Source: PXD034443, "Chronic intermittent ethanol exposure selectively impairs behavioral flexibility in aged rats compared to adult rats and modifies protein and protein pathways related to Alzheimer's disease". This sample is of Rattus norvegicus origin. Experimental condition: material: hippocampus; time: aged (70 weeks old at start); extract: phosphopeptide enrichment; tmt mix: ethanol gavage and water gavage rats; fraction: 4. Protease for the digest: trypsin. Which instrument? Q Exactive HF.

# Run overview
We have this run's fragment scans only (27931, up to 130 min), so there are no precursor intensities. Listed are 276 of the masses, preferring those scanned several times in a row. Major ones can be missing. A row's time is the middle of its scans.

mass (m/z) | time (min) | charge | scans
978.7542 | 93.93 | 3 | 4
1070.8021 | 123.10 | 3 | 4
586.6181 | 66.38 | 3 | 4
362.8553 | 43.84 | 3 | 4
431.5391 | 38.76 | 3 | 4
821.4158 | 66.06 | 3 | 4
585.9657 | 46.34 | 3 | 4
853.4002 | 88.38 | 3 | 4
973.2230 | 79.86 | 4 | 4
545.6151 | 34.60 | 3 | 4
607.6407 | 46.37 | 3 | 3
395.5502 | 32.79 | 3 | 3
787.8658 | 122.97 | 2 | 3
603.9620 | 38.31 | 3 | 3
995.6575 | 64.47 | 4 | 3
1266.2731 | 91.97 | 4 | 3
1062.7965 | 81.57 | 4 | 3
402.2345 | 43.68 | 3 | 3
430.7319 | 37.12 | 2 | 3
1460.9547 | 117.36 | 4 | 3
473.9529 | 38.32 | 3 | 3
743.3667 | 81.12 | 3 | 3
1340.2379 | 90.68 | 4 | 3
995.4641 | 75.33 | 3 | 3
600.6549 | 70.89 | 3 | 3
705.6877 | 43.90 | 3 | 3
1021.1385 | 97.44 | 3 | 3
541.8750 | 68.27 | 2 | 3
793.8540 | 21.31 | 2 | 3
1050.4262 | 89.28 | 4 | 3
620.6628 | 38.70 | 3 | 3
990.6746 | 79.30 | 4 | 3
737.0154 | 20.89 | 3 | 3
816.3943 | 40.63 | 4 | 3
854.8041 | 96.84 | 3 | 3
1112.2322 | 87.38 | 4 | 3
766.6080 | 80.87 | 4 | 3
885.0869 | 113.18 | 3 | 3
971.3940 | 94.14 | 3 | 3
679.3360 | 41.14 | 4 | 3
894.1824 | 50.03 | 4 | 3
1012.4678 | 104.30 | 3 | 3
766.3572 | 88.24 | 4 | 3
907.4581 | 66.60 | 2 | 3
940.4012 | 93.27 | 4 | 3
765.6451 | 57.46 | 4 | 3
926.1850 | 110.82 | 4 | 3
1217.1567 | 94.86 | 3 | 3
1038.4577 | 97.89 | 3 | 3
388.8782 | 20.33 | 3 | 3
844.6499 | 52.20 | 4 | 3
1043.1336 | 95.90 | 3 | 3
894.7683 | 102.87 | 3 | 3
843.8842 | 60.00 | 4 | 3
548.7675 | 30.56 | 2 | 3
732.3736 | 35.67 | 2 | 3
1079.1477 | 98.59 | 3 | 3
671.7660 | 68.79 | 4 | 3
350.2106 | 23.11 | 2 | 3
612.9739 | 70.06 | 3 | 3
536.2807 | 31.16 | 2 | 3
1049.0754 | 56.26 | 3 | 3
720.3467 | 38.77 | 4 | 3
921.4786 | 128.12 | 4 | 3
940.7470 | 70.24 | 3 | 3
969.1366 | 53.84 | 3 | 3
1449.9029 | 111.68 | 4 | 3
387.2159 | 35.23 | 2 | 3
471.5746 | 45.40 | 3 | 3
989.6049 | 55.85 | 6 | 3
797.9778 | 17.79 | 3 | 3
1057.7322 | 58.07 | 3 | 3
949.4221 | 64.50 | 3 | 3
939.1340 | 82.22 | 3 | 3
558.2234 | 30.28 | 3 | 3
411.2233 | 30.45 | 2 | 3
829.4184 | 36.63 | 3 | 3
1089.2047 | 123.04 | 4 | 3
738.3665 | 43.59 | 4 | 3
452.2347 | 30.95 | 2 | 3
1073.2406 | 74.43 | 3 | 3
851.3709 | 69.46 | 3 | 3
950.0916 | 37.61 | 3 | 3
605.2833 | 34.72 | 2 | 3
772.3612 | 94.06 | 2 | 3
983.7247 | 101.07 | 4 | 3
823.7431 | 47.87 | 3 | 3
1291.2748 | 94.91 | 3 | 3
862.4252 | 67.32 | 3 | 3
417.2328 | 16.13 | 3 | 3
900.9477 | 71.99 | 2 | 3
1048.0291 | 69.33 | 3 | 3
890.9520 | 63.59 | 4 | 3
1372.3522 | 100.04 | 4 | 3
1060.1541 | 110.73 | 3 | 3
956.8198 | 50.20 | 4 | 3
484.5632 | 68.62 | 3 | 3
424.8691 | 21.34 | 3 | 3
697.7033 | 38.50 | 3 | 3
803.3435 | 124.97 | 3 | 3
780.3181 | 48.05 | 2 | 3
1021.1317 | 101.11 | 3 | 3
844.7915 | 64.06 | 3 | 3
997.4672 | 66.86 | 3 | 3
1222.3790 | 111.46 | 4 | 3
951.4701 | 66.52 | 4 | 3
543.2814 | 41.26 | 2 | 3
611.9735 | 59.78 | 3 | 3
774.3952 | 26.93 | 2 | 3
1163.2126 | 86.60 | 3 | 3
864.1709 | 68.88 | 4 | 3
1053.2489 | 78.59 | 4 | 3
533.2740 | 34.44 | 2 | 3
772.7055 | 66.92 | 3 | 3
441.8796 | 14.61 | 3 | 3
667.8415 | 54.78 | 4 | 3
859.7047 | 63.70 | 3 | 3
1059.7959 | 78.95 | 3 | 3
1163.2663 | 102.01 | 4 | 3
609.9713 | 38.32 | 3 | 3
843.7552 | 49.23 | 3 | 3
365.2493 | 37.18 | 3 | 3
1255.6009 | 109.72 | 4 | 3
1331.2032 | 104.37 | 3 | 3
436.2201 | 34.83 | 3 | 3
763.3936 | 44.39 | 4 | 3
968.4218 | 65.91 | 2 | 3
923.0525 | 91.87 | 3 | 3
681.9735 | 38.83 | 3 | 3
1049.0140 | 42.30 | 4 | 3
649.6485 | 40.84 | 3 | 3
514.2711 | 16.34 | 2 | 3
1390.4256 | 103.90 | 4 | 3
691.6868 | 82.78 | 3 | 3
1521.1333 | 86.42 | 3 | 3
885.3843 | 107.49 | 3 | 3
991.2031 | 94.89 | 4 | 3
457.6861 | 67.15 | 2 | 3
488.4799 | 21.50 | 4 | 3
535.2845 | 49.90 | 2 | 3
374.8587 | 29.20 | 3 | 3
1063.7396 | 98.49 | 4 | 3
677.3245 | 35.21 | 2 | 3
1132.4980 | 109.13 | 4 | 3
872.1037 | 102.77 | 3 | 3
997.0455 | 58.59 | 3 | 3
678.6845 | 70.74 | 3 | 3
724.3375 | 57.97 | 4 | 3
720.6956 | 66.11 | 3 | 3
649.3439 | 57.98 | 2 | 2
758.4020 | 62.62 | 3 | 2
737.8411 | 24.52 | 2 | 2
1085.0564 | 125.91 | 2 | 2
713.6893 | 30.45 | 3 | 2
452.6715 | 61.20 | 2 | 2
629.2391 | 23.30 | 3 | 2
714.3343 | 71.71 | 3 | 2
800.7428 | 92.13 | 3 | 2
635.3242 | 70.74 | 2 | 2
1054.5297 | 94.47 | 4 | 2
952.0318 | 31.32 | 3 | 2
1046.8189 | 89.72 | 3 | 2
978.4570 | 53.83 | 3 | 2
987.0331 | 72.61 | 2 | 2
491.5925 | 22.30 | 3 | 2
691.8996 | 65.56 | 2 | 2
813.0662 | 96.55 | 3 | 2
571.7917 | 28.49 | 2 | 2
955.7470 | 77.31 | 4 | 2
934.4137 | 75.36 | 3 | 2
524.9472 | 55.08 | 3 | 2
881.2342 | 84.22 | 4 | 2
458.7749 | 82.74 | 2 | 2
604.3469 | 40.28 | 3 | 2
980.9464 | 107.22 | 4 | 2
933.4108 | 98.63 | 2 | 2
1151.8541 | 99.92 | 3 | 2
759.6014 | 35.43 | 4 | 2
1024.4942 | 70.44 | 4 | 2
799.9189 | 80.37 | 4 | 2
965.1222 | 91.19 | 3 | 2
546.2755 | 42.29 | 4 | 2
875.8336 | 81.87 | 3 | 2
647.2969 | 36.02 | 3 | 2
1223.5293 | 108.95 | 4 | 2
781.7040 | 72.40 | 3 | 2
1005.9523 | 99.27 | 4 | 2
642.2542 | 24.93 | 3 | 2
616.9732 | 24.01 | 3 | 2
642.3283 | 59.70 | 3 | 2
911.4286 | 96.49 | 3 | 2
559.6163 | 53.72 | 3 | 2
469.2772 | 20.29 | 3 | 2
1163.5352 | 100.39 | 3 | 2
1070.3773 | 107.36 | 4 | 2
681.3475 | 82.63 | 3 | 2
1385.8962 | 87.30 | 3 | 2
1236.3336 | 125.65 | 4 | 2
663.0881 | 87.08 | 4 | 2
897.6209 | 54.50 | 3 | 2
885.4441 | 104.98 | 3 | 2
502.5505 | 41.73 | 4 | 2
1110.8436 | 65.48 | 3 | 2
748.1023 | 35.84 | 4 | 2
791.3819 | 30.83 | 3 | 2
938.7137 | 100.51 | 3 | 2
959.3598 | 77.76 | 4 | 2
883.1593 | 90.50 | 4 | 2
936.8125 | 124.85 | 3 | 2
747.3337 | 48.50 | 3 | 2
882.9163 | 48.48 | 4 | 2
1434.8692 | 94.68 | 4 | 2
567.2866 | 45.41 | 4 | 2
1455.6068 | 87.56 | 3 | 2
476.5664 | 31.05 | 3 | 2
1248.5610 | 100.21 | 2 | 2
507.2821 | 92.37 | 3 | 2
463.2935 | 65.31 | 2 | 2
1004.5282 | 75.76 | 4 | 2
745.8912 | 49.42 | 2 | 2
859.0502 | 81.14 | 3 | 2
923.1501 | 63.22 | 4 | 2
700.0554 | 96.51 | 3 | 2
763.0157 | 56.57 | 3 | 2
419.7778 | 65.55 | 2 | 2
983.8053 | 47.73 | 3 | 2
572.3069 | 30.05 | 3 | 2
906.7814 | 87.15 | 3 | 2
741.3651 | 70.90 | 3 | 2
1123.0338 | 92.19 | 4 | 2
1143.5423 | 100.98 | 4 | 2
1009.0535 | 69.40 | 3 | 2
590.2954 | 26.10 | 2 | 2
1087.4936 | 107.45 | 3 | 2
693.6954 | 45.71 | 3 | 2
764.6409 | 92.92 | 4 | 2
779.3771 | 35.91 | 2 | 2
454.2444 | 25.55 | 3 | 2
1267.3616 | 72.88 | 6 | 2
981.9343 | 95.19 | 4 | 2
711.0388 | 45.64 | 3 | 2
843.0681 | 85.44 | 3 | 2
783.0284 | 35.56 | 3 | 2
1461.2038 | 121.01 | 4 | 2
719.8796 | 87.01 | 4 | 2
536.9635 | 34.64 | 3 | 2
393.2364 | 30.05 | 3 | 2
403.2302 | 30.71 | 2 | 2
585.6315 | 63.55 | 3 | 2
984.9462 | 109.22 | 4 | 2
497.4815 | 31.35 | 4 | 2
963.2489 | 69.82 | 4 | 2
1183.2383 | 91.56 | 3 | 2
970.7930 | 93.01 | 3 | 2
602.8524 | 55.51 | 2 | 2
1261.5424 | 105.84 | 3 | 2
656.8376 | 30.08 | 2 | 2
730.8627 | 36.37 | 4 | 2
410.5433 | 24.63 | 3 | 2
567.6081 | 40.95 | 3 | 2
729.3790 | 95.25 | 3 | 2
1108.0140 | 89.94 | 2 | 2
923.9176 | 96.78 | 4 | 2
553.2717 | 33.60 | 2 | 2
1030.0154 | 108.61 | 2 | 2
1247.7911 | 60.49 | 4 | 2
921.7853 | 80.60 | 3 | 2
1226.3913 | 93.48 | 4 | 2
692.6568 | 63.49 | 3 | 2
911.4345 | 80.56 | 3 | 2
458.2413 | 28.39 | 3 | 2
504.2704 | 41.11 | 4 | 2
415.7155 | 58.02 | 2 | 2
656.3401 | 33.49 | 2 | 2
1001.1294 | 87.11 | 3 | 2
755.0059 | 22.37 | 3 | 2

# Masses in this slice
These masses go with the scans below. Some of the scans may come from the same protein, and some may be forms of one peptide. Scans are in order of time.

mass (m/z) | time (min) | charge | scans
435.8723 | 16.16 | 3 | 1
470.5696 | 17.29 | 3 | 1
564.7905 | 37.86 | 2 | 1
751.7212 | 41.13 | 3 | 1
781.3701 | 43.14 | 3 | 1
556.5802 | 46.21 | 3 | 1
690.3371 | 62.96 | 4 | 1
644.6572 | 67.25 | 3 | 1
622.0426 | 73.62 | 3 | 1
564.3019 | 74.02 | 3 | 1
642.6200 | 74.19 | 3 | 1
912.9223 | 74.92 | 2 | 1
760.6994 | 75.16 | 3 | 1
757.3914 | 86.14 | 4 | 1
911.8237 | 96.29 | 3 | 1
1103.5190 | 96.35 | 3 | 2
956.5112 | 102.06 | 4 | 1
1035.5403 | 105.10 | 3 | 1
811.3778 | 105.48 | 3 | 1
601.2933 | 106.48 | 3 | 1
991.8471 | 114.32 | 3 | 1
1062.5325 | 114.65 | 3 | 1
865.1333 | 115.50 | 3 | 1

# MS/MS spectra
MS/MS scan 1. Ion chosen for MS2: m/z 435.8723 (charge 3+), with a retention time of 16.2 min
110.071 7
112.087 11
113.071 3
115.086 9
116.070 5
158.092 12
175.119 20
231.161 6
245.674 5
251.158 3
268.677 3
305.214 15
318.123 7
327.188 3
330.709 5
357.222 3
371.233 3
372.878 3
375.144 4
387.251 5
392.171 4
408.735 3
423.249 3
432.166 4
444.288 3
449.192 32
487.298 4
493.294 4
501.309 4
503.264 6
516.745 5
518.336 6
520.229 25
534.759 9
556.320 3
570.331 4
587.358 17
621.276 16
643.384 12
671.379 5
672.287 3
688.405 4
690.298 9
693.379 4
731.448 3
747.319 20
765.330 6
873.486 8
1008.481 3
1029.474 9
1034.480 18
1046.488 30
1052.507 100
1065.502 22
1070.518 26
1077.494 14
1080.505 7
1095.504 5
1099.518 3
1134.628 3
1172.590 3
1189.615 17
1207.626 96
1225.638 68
Best candidate: [TMTpro]-RGS[Phospho]TAGGC[Carbamidomethyl]R (98%)
Ion assignments: y4 (449.192); y5 (520.229); y1 (175.119); y8-H3PO4 (747.319); b3-H3PO4 (587.358); y6 (621.276); tag ion (305.214); y1-NH3 (158.092); R-NH3 immonium (112.087); y7-H3PO4 (690.298); b7-H3PO4 (873.486); y2-NH3 (318.123); b2 (518.336); b1 2+ (231.161); b2-NH3 (501.309); y4-NH3 (432.166); b4-H3PO4 (688.405); y3 (392.171); y3-NH3 (375.144); b2-NH3 2+ (251.158); b6-H3PO4 2+ (408.735)

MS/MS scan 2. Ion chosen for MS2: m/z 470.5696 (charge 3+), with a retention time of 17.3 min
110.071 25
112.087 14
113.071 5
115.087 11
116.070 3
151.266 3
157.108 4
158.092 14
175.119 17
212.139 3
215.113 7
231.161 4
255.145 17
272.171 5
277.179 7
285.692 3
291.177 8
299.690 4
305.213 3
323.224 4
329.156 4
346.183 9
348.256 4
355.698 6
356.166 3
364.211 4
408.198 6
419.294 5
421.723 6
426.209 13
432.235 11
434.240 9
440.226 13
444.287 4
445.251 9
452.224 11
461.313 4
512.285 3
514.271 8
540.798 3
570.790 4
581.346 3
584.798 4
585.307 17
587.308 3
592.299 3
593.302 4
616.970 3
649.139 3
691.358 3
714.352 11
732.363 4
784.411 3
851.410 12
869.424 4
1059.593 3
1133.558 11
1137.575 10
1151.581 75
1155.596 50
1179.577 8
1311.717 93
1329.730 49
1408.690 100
Best candidate: [TMTpro]-RHEAS[Phospho]VGGGR (99%)
Ion assignments: H immonium (110.071); y7-H3PO4 (585.307); y1 (175.119); R-NH3 immonium (112.087); y1-NH3 (158.092); y9-H3PO4 2+ (426.209); y9-H3PO4 (851.410); y8-H3PO4 (714.352); b5-H3PO4 2+ (434.240); y5 (445.251); y4 (346.183); y6-H3PO4 (514.271); b2-NH3 2+ (291.177); y2-NH3 (215.113); b3-NH3 2+ (355.698); b1 (461.313); b3 2+ (364.211); b1 2+ (231.161); y4-NH3 (329.156); b2 2+ (299.690); y1-H2O (157.108); b7-H3PO4 2+ (512.285); b2-NH3 (581.346); tag ion (305.213); b8-H3PO4 2+ (540.798)

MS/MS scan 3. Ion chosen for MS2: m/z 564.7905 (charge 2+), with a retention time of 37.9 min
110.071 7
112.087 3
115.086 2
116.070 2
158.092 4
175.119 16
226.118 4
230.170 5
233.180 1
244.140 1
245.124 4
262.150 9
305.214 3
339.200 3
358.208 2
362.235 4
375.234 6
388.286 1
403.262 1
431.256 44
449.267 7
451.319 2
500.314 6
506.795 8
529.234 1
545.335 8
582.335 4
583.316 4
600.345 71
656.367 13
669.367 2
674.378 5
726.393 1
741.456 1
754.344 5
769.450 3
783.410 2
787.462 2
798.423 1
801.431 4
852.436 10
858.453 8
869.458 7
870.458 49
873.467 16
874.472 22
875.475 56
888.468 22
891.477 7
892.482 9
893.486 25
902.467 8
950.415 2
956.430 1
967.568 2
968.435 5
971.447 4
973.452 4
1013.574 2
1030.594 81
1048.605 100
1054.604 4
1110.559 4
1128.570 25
Best candidate: no peptide assigned

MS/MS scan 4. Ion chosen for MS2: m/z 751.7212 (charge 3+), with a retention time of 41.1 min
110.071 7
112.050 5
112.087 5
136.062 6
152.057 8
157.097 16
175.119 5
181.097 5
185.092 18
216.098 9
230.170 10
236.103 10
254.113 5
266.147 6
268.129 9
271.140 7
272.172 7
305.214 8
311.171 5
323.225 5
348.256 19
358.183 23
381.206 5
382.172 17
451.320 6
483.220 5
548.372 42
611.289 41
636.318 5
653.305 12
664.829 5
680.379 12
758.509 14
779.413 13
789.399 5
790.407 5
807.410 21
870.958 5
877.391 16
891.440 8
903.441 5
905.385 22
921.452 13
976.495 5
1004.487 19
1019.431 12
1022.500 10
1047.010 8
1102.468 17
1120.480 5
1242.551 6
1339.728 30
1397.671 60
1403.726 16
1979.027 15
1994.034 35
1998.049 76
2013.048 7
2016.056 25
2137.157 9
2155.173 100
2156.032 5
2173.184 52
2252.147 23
Best candidate: [TMTpro]-QAEEESHRGS[Phospho]PIPK[TMTpro] (90%)
Ion assignments: b10-H3PO4 (1397.671); y2 (548.372); y4 (758.509); b5 (891.440); tag ion (305.214); H immonium (110.071); y1 (451.320); R-NH3 immonium (112.087); b8 2+ (636.318); b9 2+ (664.829)

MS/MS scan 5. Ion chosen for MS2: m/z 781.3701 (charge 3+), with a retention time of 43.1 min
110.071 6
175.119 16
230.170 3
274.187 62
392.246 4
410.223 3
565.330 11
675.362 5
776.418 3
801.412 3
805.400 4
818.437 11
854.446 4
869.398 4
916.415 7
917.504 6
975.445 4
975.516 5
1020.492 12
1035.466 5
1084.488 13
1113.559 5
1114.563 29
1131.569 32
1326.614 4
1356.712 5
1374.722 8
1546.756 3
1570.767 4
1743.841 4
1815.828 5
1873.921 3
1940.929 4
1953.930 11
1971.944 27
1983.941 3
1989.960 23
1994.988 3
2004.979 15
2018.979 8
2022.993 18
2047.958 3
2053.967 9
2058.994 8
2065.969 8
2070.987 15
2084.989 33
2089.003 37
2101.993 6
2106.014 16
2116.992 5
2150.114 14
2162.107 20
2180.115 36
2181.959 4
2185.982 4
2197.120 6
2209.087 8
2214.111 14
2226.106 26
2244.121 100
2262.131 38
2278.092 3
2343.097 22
Best candidate: [TMTpro]-SM[Oxidation]GTGDSAGLEVPSS[Phospho]PHRR isolated at M+1 (75%); alternatively [TMTpro]-SM[Oxidation]GTGDSAGLEVPS[Phospho]SPHRR isolated at M+1 (15%)
Ion assignments, assuming the first: y1 (175.119); b9 (1084.488); b9-CH4SO (1020.492); y7-H3PO4 (818.437); y4 (565.330); y13-H3PO4 (1374.722); y7 (916.415); H immonium (110.071); y8-H3PO4 (917.504); b6 (869.398); b6-CH4SO (805.400); b1 (392.246); b11 (1326.614); y15-H3PO4 (1546.756)

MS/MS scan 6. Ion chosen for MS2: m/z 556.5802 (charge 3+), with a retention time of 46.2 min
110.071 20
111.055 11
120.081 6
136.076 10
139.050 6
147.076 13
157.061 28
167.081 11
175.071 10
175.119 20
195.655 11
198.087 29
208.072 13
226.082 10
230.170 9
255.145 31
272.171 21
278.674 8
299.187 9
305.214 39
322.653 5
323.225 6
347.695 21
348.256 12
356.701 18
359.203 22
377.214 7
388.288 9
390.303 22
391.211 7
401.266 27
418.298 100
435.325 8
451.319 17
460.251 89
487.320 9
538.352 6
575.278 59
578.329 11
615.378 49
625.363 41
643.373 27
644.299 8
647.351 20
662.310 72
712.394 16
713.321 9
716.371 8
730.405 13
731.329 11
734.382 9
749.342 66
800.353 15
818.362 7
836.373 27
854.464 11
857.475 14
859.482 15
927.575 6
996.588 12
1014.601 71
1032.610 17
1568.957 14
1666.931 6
Best candidate: [TMTpro]-LC[Carbamidomethyl]S[Phospho]SSSSDTSPR (75%); alternatively [TMTpro]-LC[Carbamidomethyl]SS[Phospho]SSSDTSPR (20%)
Ion assignments, assuming the first: b1 (418.298); y4 (460.251); y6 (662.310); y7 (749.342); y5 (575.278); tag ion (305.214); y2-NH3 (255.145); int(SS-H2O) (157.061); y8 (836.373); a1 (390.303); y3 (359.203); y2 (272.171); y1 (175.119); b3-H3PO4 (647.351); int(SS-CO) (147.076); b2 (578.329); y7-H2O (731.329); int(SS) (175.071); b4-H3PO4 (734.382); y6-H2O (644.299); y8-H2O (818.362); y6-H2O 2+ (322.653)

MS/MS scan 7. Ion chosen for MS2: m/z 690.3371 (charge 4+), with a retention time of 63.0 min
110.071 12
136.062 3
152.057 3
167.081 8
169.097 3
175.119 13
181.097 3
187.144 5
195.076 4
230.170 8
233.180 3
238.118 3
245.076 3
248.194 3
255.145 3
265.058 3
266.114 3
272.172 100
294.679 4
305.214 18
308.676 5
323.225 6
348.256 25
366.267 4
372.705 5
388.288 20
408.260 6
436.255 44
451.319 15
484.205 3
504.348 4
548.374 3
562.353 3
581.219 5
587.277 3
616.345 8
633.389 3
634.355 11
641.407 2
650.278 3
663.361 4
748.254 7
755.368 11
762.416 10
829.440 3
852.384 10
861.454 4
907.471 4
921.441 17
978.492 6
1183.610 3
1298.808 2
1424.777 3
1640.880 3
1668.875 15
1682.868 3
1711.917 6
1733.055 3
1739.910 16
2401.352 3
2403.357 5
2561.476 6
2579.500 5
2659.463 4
Best candidate: [TMTpro]-MPTQTDEEK[TMTpro]APS[Phospho]PAAEDPR (99%)
Ion assignments: y2 (272.172); b1 (436.255); tag ion (305.214); y9-H3PO4 (921.441); b10 (1739.910); b9 (1668.875); y1 (175.119); y7 (755.368); b3 (634.355); b4 (762.416); b3-H2O (616.345); b6 (978.492); a10 (1711.917); a1 (408.260); b10-H2O 2+ (861.454); int(K[TMTpro]A) (504.348); int(EK[TMTpro]) (562.353); a9 (1640.880); y2-NH3 (255.145); y11-H3PO4 (1424.777); int(PAAED) (484.205); y13-H3PO4 (1682.868); int(DE) (245.076); int(EK[TMTpro]A) (633.389); int(PS[Phospho]) (265.058); y5 (587.277); int(AP) (169.097)

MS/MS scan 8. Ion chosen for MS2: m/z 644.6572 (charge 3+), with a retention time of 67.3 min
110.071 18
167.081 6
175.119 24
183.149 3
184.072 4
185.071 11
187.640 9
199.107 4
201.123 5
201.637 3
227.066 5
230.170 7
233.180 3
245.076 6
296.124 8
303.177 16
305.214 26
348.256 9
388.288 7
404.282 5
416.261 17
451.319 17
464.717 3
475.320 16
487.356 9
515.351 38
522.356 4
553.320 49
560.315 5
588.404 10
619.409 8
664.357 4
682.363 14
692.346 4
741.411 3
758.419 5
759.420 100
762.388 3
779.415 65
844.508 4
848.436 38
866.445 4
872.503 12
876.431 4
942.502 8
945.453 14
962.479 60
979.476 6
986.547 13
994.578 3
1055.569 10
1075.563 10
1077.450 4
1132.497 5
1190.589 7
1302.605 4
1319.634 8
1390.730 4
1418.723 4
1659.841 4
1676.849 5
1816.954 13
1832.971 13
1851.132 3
Best candidate: [TMTpro]-PIEDINS[Phospho]PEHIQR (99%)
Ion assignments: b4 (759.420); y6 (779.415); y8-H3PO4 (962.479); y4 (553.320); b2 (515.351); y7-H3PO4 (848.436); tag ion (305.214); y1 (175.119); H immonium (110.071); y3 (416.261); y2 (303.177); y5 (682.363); b6 (986.547); b5 (872.503); y9-H3PO4 (1075.563); b7-H3PO4 (1055.569); a2 (487.356); y11-H3PO4 (1319.634); y10-H3PO4 (1190.589); int(ED) (245.076); int(ED-H2O) (227.066); a5 (844.508); b10-H3PO4 (1418.723); y5-H2O (664.357); y6-NH3 (762.388); b4-H2O (741.411)

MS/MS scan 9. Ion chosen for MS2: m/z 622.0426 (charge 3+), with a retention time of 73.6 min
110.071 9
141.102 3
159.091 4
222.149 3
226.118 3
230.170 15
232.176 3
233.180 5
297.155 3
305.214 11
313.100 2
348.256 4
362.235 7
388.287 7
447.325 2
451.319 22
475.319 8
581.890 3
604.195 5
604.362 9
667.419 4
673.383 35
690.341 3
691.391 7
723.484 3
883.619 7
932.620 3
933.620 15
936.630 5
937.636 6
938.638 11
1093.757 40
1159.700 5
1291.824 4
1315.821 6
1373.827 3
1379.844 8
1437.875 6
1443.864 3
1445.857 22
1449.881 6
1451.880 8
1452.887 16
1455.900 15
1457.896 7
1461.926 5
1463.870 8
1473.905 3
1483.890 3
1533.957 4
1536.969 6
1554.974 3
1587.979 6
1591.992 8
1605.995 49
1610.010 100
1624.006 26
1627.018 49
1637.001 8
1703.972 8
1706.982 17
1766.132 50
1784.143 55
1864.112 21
Best candidate: [TMTpro]-GLES[Phospho]PLK[TMTpro]K[TMTpro] (99%)
Ion assignments: y4 (1093.757); b4-H3PO4 (673.383); y1 (451.319); precursor (1864.112); tag ion (305.214); b3 (604.362); b2 (475.319); b1 (362.235); y2 (883.619); b7-H3PO4 (1315.821); y6-H3PO4 (1291.824); y5-H3PO4 2+ (581.890); a2 (447.325)

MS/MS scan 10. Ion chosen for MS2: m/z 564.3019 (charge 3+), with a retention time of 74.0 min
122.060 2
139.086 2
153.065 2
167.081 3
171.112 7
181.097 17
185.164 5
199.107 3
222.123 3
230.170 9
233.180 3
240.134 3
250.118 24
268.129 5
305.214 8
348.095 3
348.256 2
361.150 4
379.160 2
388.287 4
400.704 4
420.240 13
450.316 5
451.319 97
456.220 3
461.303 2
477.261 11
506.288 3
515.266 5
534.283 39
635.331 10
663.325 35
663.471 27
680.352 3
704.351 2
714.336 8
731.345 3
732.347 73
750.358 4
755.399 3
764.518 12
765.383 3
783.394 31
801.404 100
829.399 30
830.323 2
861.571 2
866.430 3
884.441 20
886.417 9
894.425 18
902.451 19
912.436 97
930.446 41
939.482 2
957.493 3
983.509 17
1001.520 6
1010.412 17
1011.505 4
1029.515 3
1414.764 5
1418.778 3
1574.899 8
Best candidate: [TMTpro]-DGGES[Phospho]PTVLK[TMTpro] (99%)
Ion assignments: y1 (451.319); b5-H3PO4 (732.347); b7-H3PO4 (930.446); b3 (534.283); b4 (663.325); b6-H3PO4 (829.399); y3 (663.471); b7-H2O (1010.412); int(PT-H2O) (181.097); b1 (420.240); y4 (764.518); b2 (477.261); a4 (635.331); tag ion (305.214); int(PT-CO) (171.112); b8-H3PO4 (1029.515); int(PT) (199.107); a3 (506.288); b5 (830.323); y5 (861.571)

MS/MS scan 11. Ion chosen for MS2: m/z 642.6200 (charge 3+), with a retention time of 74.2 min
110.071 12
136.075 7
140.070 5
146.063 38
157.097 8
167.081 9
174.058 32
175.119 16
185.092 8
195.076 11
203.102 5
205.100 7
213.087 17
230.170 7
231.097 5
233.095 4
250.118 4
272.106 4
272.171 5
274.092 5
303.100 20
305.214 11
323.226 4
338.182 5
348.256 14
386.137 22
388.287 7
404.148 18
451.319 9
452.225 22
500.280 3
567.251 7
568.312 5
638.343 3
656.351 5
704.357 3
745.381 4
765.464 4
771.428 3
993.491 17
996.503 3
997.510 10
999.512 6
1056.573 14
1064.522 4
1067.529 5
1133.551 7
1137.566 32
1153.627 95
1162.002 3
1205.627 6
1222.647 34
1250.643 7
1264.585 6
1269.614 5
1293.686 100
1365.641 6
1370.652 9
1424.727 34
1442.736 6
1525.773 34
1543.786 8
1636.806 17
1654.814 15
Best candidate: [Acetyl]-METMAS[Phospho]PGK[TMTpro]DNYR (98%)
Ion assignments: y9-H3PO4 (1293.686); y7 (1153.627); a1 (146.063); y8-H3PO4 (1222.647); y11-H3PO4 (1525.773); y10-H3PO4 (1424.727); b1 (174.058); y3 (452.225); b3-H2O (386.137); b2 (303.100); b3 (404.148); int(ET-H2O) (213.087); y1 (175.119); y12-H3PO4 (1654.814); y6 (1056.573); tag ion (305.214); Y immonium (136.075); y4 (567.251); int(TM-CO) (205.100); int(ET) (231.097); y2 (338.182); y7-H2O 2+ (568.312); int(ET-CO) (203.102); int(TM) (233.095); y5 2+ (500.280)

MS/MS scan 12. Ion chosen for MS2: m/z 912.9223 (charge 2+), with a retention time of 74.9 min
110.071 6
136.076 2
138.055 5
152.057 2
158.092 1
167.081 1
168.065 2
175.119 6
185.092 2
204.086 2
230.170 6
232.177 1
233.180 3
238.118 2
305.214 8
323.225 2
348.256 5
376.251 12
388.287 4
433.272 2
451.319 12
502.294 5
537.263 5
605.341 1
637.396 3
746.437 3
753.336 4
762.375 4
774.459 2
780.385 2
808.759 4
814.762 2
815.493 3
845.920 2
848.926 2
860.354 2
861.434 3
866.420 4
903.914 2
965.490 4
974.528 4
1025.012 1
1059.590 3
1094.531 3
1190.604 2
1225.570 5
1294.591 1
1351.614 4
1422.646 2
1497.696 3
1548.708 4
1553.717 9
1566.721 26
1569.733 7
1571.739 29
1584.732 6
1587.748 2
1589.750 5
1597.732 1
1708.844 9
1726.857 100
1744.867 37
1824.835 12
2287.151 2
Best candidate: [TMTpro]-AGS[Phospho]MEVLSETSSSR (99%)
Ion assignments: b1 (376.251); precursor (1824.835); tag ion (305.214); y1 (175.119); y11 (1225.570); a1 (348.256); y5 (537.263); b3-H3PO4 (502.294); y8 (866.420); b5-H3PO4 (762.375); y9 (965.490); y13-H3PO4 (1351.614); b7-H3PO4 (974.528); y7 (753.336); y10 (1094.531); b5 (860.354); b2 (433.272); precursor-H2O 2+ (903.914); b9-H3PO4 (1190.604); y12-H3PO4 (1294.591); y1-NH3 (158.092)

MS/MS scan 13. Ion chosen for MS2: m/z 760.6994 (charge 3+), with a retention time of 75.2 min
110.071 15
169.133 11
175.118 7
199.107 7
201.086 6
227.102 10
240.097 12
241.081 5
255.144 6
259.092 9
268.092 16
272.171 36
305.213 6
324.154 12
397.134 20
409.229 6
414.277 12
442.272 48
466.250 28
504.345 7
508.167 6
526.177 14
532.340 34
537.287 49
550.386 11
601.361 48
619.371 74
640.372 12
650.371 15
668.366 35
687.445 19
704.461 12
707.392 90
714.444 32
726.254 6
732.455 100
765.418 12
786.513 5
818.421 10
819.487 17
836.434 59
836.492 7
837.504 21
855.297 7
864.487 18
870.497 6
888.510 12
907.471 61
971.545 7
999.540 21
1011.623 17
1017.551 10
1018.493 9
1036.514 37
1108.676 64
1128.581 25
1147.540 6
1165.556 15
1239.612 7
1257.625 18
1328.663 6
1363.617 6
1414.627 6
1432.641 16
Best candidate: [TMTpro]-NISLSS[Phospho]EEEAEGLAGHPR (98%)
Ion assignments: b4 (732.455); y7 (707.392); b3 (619.371); y9 (907.471); y8 (836.434); y5 (537.287); b3-H2O (601.361); y10 (1036.514); y2 (272.171); b2 (532.340); b4-H2O (714.444); y4 (466.250); b5 (819.487); y6 (650.371); H immonium (110.071); y11 (1165.556); a4 (704.461); b6-H3PO4 (888.510); y8-H2O (818.421); b7-H3PO4 (1017.551); y10-H2O (1018.493); int(EE) (259.092); y1 (175.118); a2 (504.345); tag ion (305.213); y3 (409.229); y2-NH3 (255.144); y11-H2O (1147.540); int(EA) (201.086); y13-H3PO4 (1363.617); int(EE-H2O) (241.081)

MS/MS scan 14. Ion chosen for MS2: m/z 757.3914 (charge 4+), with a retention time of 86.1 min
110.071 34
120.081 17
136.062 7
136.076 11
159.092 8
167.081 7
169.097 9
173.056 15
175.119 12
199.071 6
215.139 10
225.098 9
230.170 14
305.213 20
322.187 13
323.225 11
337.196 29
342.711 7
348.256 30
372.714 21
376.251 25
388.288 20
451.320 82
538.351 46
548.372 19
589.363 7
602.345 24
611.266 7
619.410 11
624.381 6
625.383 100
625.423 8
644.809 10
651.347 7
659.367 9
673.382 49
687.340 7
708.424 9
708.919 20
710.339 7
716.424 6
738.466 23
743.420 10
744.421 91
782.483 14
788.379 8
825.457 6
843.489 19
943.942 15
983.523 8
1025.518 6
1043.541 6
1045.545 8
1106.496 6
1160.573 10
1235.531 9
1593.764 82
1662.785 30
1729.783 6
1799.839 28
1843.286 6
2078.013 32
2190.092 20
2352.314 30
Best candidate: [TMTpro]-APEAAVSDDGK[TMTpro]S[Phospho]DDELLSSK[TMTpro] (99%)
Ion assignments: y3 (625.383); b5 (744.421); y1 (451.320); b4 (673.382); y2 (538.351); b15-H3PO4 (2078.013); a1 (348.256); b1 (376.251); b3 (602.345); y4 (738.466); tag ion (305.213); b6 (843.489); int(DG) (173.056); b9 (1160.573); b8 (1045.545); y14-H3PO4 2+ (1043.541); b11 2+ (825.457); a5 (716.424)

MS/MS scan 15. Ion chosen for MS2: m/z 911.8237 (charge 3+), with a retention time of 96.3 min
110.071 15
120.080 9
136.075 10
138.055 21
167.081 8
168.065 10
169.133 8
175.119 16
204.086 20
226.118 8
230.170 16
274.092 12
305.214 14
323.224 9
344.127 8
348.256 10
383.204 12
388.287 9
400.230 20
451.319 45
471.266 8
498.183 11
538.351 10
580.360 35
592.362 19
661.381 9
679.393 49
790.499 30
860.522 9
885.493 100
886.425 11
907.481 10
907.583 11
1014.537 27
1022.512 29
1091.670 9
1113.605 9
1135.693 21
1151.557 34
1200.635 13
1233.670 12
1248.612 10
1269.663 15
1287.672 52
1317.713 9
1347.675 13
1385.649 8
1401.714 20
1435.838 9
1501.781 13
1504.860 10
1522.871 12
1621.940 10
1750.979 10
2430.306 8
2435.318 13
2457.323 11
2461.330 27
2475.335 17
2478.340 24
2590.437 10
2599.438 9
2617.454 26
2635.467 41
Best candidate: [TMTpro]-K[TMTpro]TS[Phospho]LDVSNSVEPGFLAPGAR (80%); alternatively [TMTpro]-K[TMTpro]T[Phospho]SLDVSNSVEPGFLAPGAR (20%)
Ion assignments, assuming the first: y9 (885.493); y10 (1014.537); b5-H3PO4 (1135.693); y4 (400.230); y14 (1401.714); y1 (175.119); tag ion (305.214); y12 (1200.635); b9-H3PO4 (1522.871); y4-NH3 (383.204); b5 (1233.670); b3-H3PO4 (907.583); b11-H3PO4 (1750.979); b10-H3PO4 (1621.940); b8-H3PO4 (1435.838); F immonium (120.080); y11 (1113.605); y5 (471.266); int(APG) (226.118)

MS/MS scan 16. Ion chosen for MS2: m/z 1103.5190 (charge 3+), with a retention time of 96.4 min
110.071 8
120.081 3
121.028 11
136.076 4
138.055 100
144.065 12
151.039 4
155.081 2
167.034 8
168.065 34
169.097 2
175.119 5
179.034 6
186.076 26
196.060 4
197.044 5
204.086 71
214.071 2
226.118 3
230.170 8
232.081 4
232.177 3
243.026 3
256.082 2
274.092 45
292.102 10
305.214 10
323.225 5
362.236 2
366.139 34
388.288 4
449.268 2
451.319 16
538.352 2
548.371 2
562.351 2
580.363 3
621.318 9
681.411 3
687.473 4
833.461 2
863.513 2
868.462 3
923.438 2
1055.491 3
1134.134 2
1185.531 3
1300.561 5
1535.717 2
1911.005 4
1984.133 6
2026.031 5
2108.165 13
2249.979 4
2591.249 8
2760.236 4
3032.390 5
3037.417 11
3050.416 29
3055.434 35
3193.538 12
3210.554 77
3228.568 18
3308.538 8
Best candidate: [TMTpro]-GSGDTSNFDDYEEEEIRVS[Phospho]ITEK[TMTpro] (85%)
Ion assignments: y1 (451.319); tag ion (305.214); b4 (621.318); precursor (3308.538); y14-H3PO4 (2026.031); b10 (1300.561); y13-H3PO4 (1911.005); b22-H3PO4 (2760.236); Y immonium (136.076); b9 (1185.531); F immonium (120.081); y2 (580.363); y3 (681.411); y5-H3PO4 (863.513); b7 (923.438); b1 (362.236); b2 (449.268); y2-H2O (562.351)

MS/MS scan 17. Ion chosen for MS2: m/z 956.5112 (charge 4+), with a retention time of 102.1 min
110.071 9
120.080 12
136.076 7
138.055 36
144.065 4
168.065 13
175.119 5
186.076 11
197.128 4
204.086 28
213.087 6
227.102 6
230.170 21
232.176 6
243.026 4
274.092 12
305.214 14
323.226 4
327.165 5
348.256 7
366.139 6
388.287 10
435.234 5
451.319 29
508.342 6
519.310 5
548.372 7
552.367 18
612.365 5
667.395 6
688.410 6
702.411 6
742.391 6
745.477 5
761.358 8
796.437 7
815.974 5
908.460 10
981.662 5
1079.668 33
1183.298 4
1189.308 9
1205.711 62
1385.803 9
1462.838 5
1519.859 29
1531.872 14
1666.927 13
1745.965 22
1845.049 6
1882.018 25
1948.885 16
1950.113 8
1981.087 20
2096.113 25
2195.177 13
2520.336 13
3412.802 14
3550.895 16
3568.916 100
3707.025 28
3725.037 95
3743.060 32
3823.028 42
Best candidate: unknown

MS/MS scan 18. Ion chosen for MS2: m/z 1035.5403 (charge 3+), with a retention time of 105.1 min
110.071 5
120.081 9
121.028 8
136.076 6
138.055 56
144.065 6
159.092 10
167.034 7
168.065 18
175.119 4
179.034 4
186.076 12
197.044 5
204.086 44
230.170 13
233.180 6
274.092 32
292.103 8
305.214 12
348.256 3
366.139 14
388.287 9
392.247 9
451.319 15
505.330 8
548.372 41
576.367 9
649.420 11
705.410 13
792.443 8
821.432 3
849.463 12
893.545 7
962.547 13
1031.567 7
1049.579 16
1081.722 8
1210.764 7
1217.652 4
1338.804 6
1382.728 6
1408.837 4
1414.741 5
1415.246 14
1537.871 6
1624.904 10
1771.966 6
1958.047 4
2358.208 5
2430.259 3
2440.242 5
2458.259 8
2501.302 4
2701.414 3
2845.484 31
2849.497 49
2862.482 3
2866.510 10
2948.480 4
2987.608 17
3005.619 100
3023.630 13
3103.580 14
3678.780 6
Best candidate: [TMTpro]-SLAESGLSWFSES[Phospho]EEK[TMTpro]TPK[TMTpro] (80%); alternatively [TMTpro]-SLAESGLSWFS[Phospho]ESEEK[TMTpro]TPK[TMTpro] (20%)
Ion assignments, assuming the first: y2 (548.372); b8 (1049.579); y1 (451.319); b4 (705.410); b7 (962.547); tag ion (305.214); b6 (849.463); y3 (649.420); y9-H3PO4 (1624.904); W immonium (159.092); b1 (392.247); F immonium (120.081); b3 (576.367); b2 (505.330); b5 (792.443); y4 (1081.722); y5 (1210.764); b8-H2O (1031.567); b10 (1382.728); y10-H3PO4 (1771.966); y8-H3PO4 (1537.871); b16-H3PO4 (2358.208); y11-H3PO4 (1958.047); b9-H2O (1217.652); y7-H3PO4 (1408.837)

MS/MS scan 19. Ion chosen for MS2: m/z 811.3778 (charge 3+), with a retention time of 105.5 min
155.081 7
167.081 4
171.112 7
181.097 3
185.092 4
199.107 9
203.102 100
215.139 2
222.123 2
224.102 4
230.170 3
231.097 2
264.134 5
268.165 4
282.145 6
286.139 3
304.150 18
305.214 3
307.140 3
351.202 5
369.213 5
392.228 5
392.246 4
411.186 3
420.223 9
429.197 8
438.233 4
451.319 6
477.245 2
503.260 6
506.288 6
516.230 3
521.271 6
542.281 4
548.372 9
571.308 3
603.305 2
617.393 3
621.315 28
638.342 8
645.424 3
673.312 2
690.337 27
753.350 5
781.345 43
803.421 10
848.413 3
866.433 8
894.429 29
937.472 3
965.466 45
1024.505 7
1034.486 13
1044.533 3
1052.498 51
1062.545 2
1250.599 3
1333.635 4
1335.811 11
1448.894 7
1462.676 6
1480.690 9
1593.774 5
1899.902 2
Best candidate: [TMTpro]-SNDC[Carbamidomethyl]LASPTTEITS[Phospho]PGLTPS (90%); alternatively [TMTpro]-SNDC[Carbamidomethyl]LASPTTEIT[Phospho]SPGLTPS (10%)
Ion assignments, assuming the first: y2 (203.102); b7 (1052.498); b6 (965.466); b4 (781.345); b5 (894.429); b3 (621.315); y3 (304.150); b7-H2O (1034.486); b11 (1480.690); int(PT) (199.107); a5 (866.433); int(PTTE) (429.197); int(GL) (171.112); a7 (1024.505); int(PG) (155.081); b2 (506.288); b11-H2O (1462.676); a4 (753.350); b12 (1593.774); int(LASP) (369.213); y2-H2O (185.092); int(PGL) (268.165); int(PTTEI) (542.281); b10-H2O (1333.635); b1 (392.246); tag ion (305.214); a6 (937.472); b9 (1250.599); int(PT-H2O) (181.097); y3-H2O (286.139); y6 (571.308); int(IT) (215.139); int(TE) (231.097); b3-H2O (603.305)

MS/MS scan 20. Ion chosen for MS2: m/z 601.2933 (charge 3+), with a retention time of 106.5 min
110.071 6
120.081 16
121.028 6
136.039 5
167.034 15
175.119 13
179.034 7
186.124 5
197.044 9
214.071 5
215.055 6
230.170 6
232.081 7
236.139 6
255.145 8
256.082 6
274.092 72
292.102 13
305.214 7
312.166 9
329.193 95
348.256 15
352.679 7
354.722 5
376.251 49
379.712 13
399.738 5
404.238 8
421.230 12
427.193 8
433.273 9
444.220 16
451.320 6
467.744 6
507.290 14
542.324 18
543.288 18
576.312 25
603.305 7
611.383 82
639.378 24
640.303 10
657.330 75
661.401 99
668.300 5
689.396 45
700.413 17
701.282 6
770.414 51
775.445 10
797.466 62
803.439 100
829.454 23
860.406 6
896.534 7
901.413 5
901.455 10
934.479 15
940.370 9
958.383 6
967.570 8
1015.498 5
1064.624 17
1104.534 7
Best candidate: [TMTpro]-AMS[Phospho]LNMLNVDGPR (99%)
Ion assignments: b5-H3PO4 (803.439); y3 (329.193); y6 (657.330); y7 (770.414); b1 (376.251); b4-H3PO4 (689.396); b3-H3PO4 (576.312); y5 (543.288); y4 (444.220); b6-H3PO4 (934.479); a1 (348.256); b2 (507.290); y1 (175.119); y6-NH3 (640.303); y8 (901.455); y3-NH3 (312.166); y2-NH3 (255.145); y4-NH3 (427.193); tag ion (305.214); b5 (901.413); y9 (1015.498)

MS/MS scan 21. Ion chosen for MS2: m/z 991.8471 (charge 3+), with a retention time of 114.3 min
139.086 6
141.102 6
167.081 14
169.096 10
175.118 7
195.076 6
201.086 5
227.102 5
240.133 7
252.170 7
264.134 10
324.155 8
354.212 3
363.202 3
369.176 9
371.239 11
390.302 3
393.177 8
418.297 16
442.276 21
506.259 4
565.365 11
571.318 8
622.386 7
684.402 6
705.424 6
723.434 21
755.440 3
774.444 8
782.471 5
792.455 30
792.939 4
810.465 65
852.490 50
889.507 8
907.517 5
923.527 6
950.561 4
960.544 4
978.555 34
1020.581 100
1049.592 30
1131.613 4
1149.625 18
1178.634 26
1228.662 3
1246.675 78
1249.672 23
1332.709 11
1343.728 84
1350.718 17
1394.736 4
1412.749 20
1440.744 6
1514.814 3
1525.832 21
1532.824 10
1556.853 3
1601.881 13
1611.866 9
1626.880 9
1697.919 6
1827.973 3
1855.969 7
Best candidate: [TMTpro]-LFGTSPAAEATIS[Phospho]PPEPAPALEAPVR (99%)
Ion assignments: y10 (1020.581); y13 (1343.728); y12 (1246.675); b5 (810.465); y8 (852.490); b7 (978.555); b5-H2O (792.455); b8 (1049.592); b9 (1178.634); b10 (1249.672); y15-H3PO4 (1525.832); y4 (442.276); b4 (723.434); y14-H3PO4 (1412.749); y11 (1149.625); b11 (1350.718); b1 (418.297); b11-H2O (1332.709); b2 (565.365); y3 (371.239); b13-H3PO4 (1532.824); int(PA) (169.096); int(PAAE) (369.176); y16-H3PO4 (1626.880); int(PPE) (324.155); int(FGTS) (393.177); b6-H2O (889.507); y5 (571.318); b16-H3PO4 (1855.969); int(PAA) (240.133); y1 (175.118); b3 (622.386); b4-H2O (705.424); y6 (684.402); y9 (923.527); int(PA-CO) (141.102); y17-H3PO4 (1697.919); a5 (782.471); b6 (907.517); int(AE) (201.086); int(PE) (227.102); b7-H2O (960.544); a7 (950.561); y11-H2O (1131.613); y7 (755.440); y3-NH3 (354.212); y12-H2O (1228.662); a1 (390.302)

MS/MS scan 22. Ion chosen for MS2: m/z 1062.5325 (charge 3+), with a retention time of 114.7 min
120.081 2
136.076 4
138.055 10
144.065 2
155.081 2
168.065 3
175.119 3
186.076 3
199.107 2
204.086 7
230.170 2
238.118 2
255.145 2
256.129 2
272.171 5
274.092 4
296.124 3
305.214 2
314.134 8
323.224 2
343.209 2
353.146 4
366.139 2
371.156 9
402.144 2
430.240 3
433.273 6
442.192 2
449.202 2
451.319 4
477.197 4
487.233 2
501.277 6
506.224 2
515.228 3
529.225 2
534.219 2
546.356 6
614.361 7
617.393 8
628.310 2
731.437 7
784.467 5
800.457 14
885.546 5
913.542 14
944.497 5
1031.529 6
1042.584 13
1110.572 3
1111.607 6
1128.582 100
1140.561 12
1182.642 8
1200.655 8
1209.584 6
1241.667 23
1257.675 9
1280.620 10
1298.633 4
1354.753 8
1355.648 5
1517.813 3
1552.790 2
Best candidate: [TMTpro]-QLANS[Phospho]LESAGPTDYLLPSC[Carbamidomethyl]GIIASAPR (99%)
Ion assignments: y11 (1128.582); y12 (1241.667); b5-H3PO4 (800.457); b6-H3PO4 (913.542); b7-H3PO4 (1042.584); b7 (1140.561); b9-H2O (1280.620); int(GPTD) (371.156); b10-H3PO4 (1257.675); y13 (1354.753); b3 (617.393); b9-H3PO4 (1200.655); int(PTD) (314.134); b4 (731.437); y6 (614.361); y10 (1031.529); b1 (433.273); y5 (501.277); b2 (546.356); b8-H2O (1209.584); b10 (1355.648); y2 (272.171); y8 (784.467); y9 (944.497); Y immonium (136.076); b9 (1298.633); int(PTDY) (477.197); y14 (1517.813); int(PSC[Carbamidomethyl]GI) (515.228); y1 (175.119); int(PTD-H2O) (296.124); y4 (430.240); y11-H2O (1110.572); int(PSC[Carbamidomethyl]G) (402.144); int(GPT) (256.129); y3 (343.209); int(GP) (155.081); int(PSC[Carbamidomethyl]GII) (628.310); int(GPT-H2O) (238.118); y2-NH3 (255.145); tag ion (305.214); int(PT) (199.107)

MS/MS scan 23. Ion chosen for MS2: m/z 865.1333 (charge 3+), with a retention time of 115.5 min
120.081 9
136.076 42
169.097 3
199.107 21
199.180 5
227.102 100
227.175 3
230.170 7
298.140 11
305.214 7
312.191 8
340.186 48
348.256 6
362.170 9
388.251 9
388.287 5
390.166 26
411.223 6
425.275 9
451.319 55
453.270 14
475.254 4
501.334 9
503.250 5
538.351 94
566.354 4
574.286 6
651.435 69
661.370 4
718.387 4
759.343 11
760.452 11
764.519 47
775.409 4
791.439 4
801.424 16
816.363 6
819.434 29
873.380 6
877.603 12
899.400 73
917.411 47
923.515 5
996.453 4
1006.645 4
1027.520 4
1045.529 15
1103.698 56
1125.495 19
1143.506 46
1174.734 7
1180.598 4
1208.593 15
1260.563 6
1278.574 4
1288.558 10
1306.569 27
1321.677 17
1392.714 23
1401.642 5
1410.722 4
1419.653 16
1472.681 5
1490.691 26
Best candidate: [TMTpro]-T[Phospho]LC[Carbamidomethyl]GTPEYLAPEIILSK[TMTpro] (99%)
Ion assignments: int(PE) (227.102); y2 (538.351); b5-H2O (899.400); y3 (651.435); y7 (1103.698); y1 (451.319); int(PEI) (340.186); y4 (764.519); b5 (917.411); b7 (1143.506); Y immonium (136.076); b5-H3PO4 (819.434); b8 (1306.569); b10 (1490.691); int(PEY) (390.166); b10-H3PO4 (1392.714); int(TP) (199.107); b7-H2O (1125.495); b9-H3PO4 (1321.677); b9 (1419.653); b8-H3PO4 (1208.593); b7-H3PO4 (1045.529); int(PEII) (453.270); y5 (877.603); b3 (759.343); int(APE) (298.140); b8-H2O (1288.558); b2-H3PO4 (501.334); tag ion (305.214); y8 (1174.734); int(LAPE) (411.223); b4 (816.363); int(PEYLA) (574.286); int(PEYL) (503.250); b9-H2O (1401.642); b10-H2O (1472.681); int(II-CO) (199.180); b6-H2O (996.453); b4-H3PO4 (718.387); a8 (1278.574); y6 (1006.645); b3-H3PO4 (661.370); int(PEIIL) (566.354); int(II) (227.175); int(AP) (169.097)

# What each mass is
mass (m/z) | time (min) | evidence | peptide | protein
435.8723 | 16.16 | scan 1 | [TMTpro]-RGS[Phospho]TAGGC[Carbamidomethyl]R | Capn2 (or a close relative)
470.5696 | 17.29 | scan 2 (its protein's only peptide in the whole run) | [TMTpro]-RHEAS[Phospho]VGGGR | Mlf2 (rests on one peptide)
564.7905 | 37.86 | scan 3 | not assigned | -
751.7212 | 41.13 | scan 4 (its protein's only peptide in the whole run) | [TMTpro]-QAEEESHRGS[Phospho]PIPK[TMTpro] | p65 (rests on one peptide)
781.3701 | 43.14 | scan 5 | [TMTpro]-SM[Oxidation]GTGDSAGLEVPSS[Phospho]PHRR isolated at M+1 (site uncertain) | Zc3hc1
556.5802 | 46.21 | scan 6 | [TMTpro]-LC[Carbamidomethyl]S[Phospho]SSSSDTSPR (site uncertain) | Zc3hc1
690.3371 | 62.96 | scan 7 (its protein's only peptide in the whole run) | [TMTpro]-MPTQTDEEK[TMTpro]APS[Phospho]PAAEDPR | Mta3 (rests on one peptide)
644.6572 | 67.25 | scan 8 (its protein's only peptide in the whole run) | [TMTpro]-PIEDINS[Phospho]PEHIQR | Gabbr2 (rests on one peptide)
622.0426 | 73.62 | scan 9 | [TMTpro]-GLES[Phospho]PLK[TMTpro]K[TMTpro] | Inpp5f
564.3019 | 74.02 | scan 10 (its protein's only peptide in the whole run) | [TMTpro]-DGGES[Phospho]PTVLK[TMTpro] | Slc22a5 (rests on one peptide)
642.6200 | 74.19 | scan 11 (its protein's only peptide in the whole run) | [Acetyl]-METMAS[Phospho]PGK[TMTpro]DNYR | Kpna6 (rests on one peptide)
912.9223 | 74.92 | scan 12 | [TMTpro]-AGS[Phospho]MEVLSETSSSR | Ppip5k1
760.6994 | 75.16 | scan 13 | [TMTpro]-NISLSS[Phospho]EEEAEGLAGHPR | Rabl6
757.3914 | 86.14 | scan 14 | [TMTpro]-APEAAVSDDGK[TMTpro]S[Phospho]DDELLSSK[TMTpro] | Nav1
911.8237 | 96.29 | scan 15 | [TMTpro]-K[TMTpro]TS[Phospho]LDVSNSVEPGFLAPGAR (site uncertain) | Nav1
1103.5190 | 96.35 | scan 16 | [TMTpro]-GSGDTSNFDDYEEEEIRVS[Phospho]ITEK[TMTpro] | Prkacb
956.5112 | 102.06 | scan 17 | not assigned | -
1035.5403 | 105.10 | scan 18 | [TMTpro]-SLAESGLSWFSES[Phospho]EEK[TMTpro]TPK[TMTpro] (site uncertain) | Nav1
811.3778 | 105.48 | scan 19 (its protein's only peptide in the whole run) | [TMTpro]-SNDC[Carbamidomethyl]LASPTTEITS[Phospho]PGLTPS (site uncertain) | Rundc3b (rests on one peptide)
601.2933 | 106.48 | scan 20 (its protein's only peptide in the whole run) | [TMTpro]-AMS[Phospho]LNMLNVDGPR | Klc3 (rests on one peptide)
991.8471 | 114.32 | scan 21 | [TMTpro]-LFGTSPAAEATIS[Phospho]PPEPAPALEAPVR | Rabl6
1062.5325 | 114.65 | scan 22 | [TMTpro]-QLANS[Phospho]LESAGPTDYLLPSC[Carbamidomethyl]GIIASAPR | Inpp5f
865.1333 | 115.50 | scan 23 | [TMTpro]-T[Phospho]LC[Carbamidomethyl]GTPEYLAPEIILSK[TMTpro] | Prkacb (or a close relative)

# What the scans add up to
- Scans 5 and 6: 2 peptides of Zc3hc1 protein (Zc3hc1, B2RYM6). These scans cover residues 380-398 and 404-415 of its 501 residues.
- Scans 9 and 22: 2 peptides of Inositol polyphosphate-5-phosphatase F (Inpp5f, A0A8I5ZLP4). These scans cover residues 884-910 and 942-949 of its 1140 residues.
- Scans 13 and 21: 2 peptides of Rab-like protein 6 (Rabl6, A6JT87). These scans cover residues 365-390 and 470-487 of its 731 residues.
- Scans 14, 15 and 18: 3 peptides of Neuron navigator 1 (Nav1, D4A5I4). These scans cover residues 468-487, 744-762 and 926-945 of its 2152 residues.
- Scans 16 and 23: 2 peptides of cAMP-dependent protein kinase catalytic subunit beta (Prkacb, P68182). These scans cover residues 198-214 and 321-343 of its 351 residues. 1 of the peptides could also come from a close relative.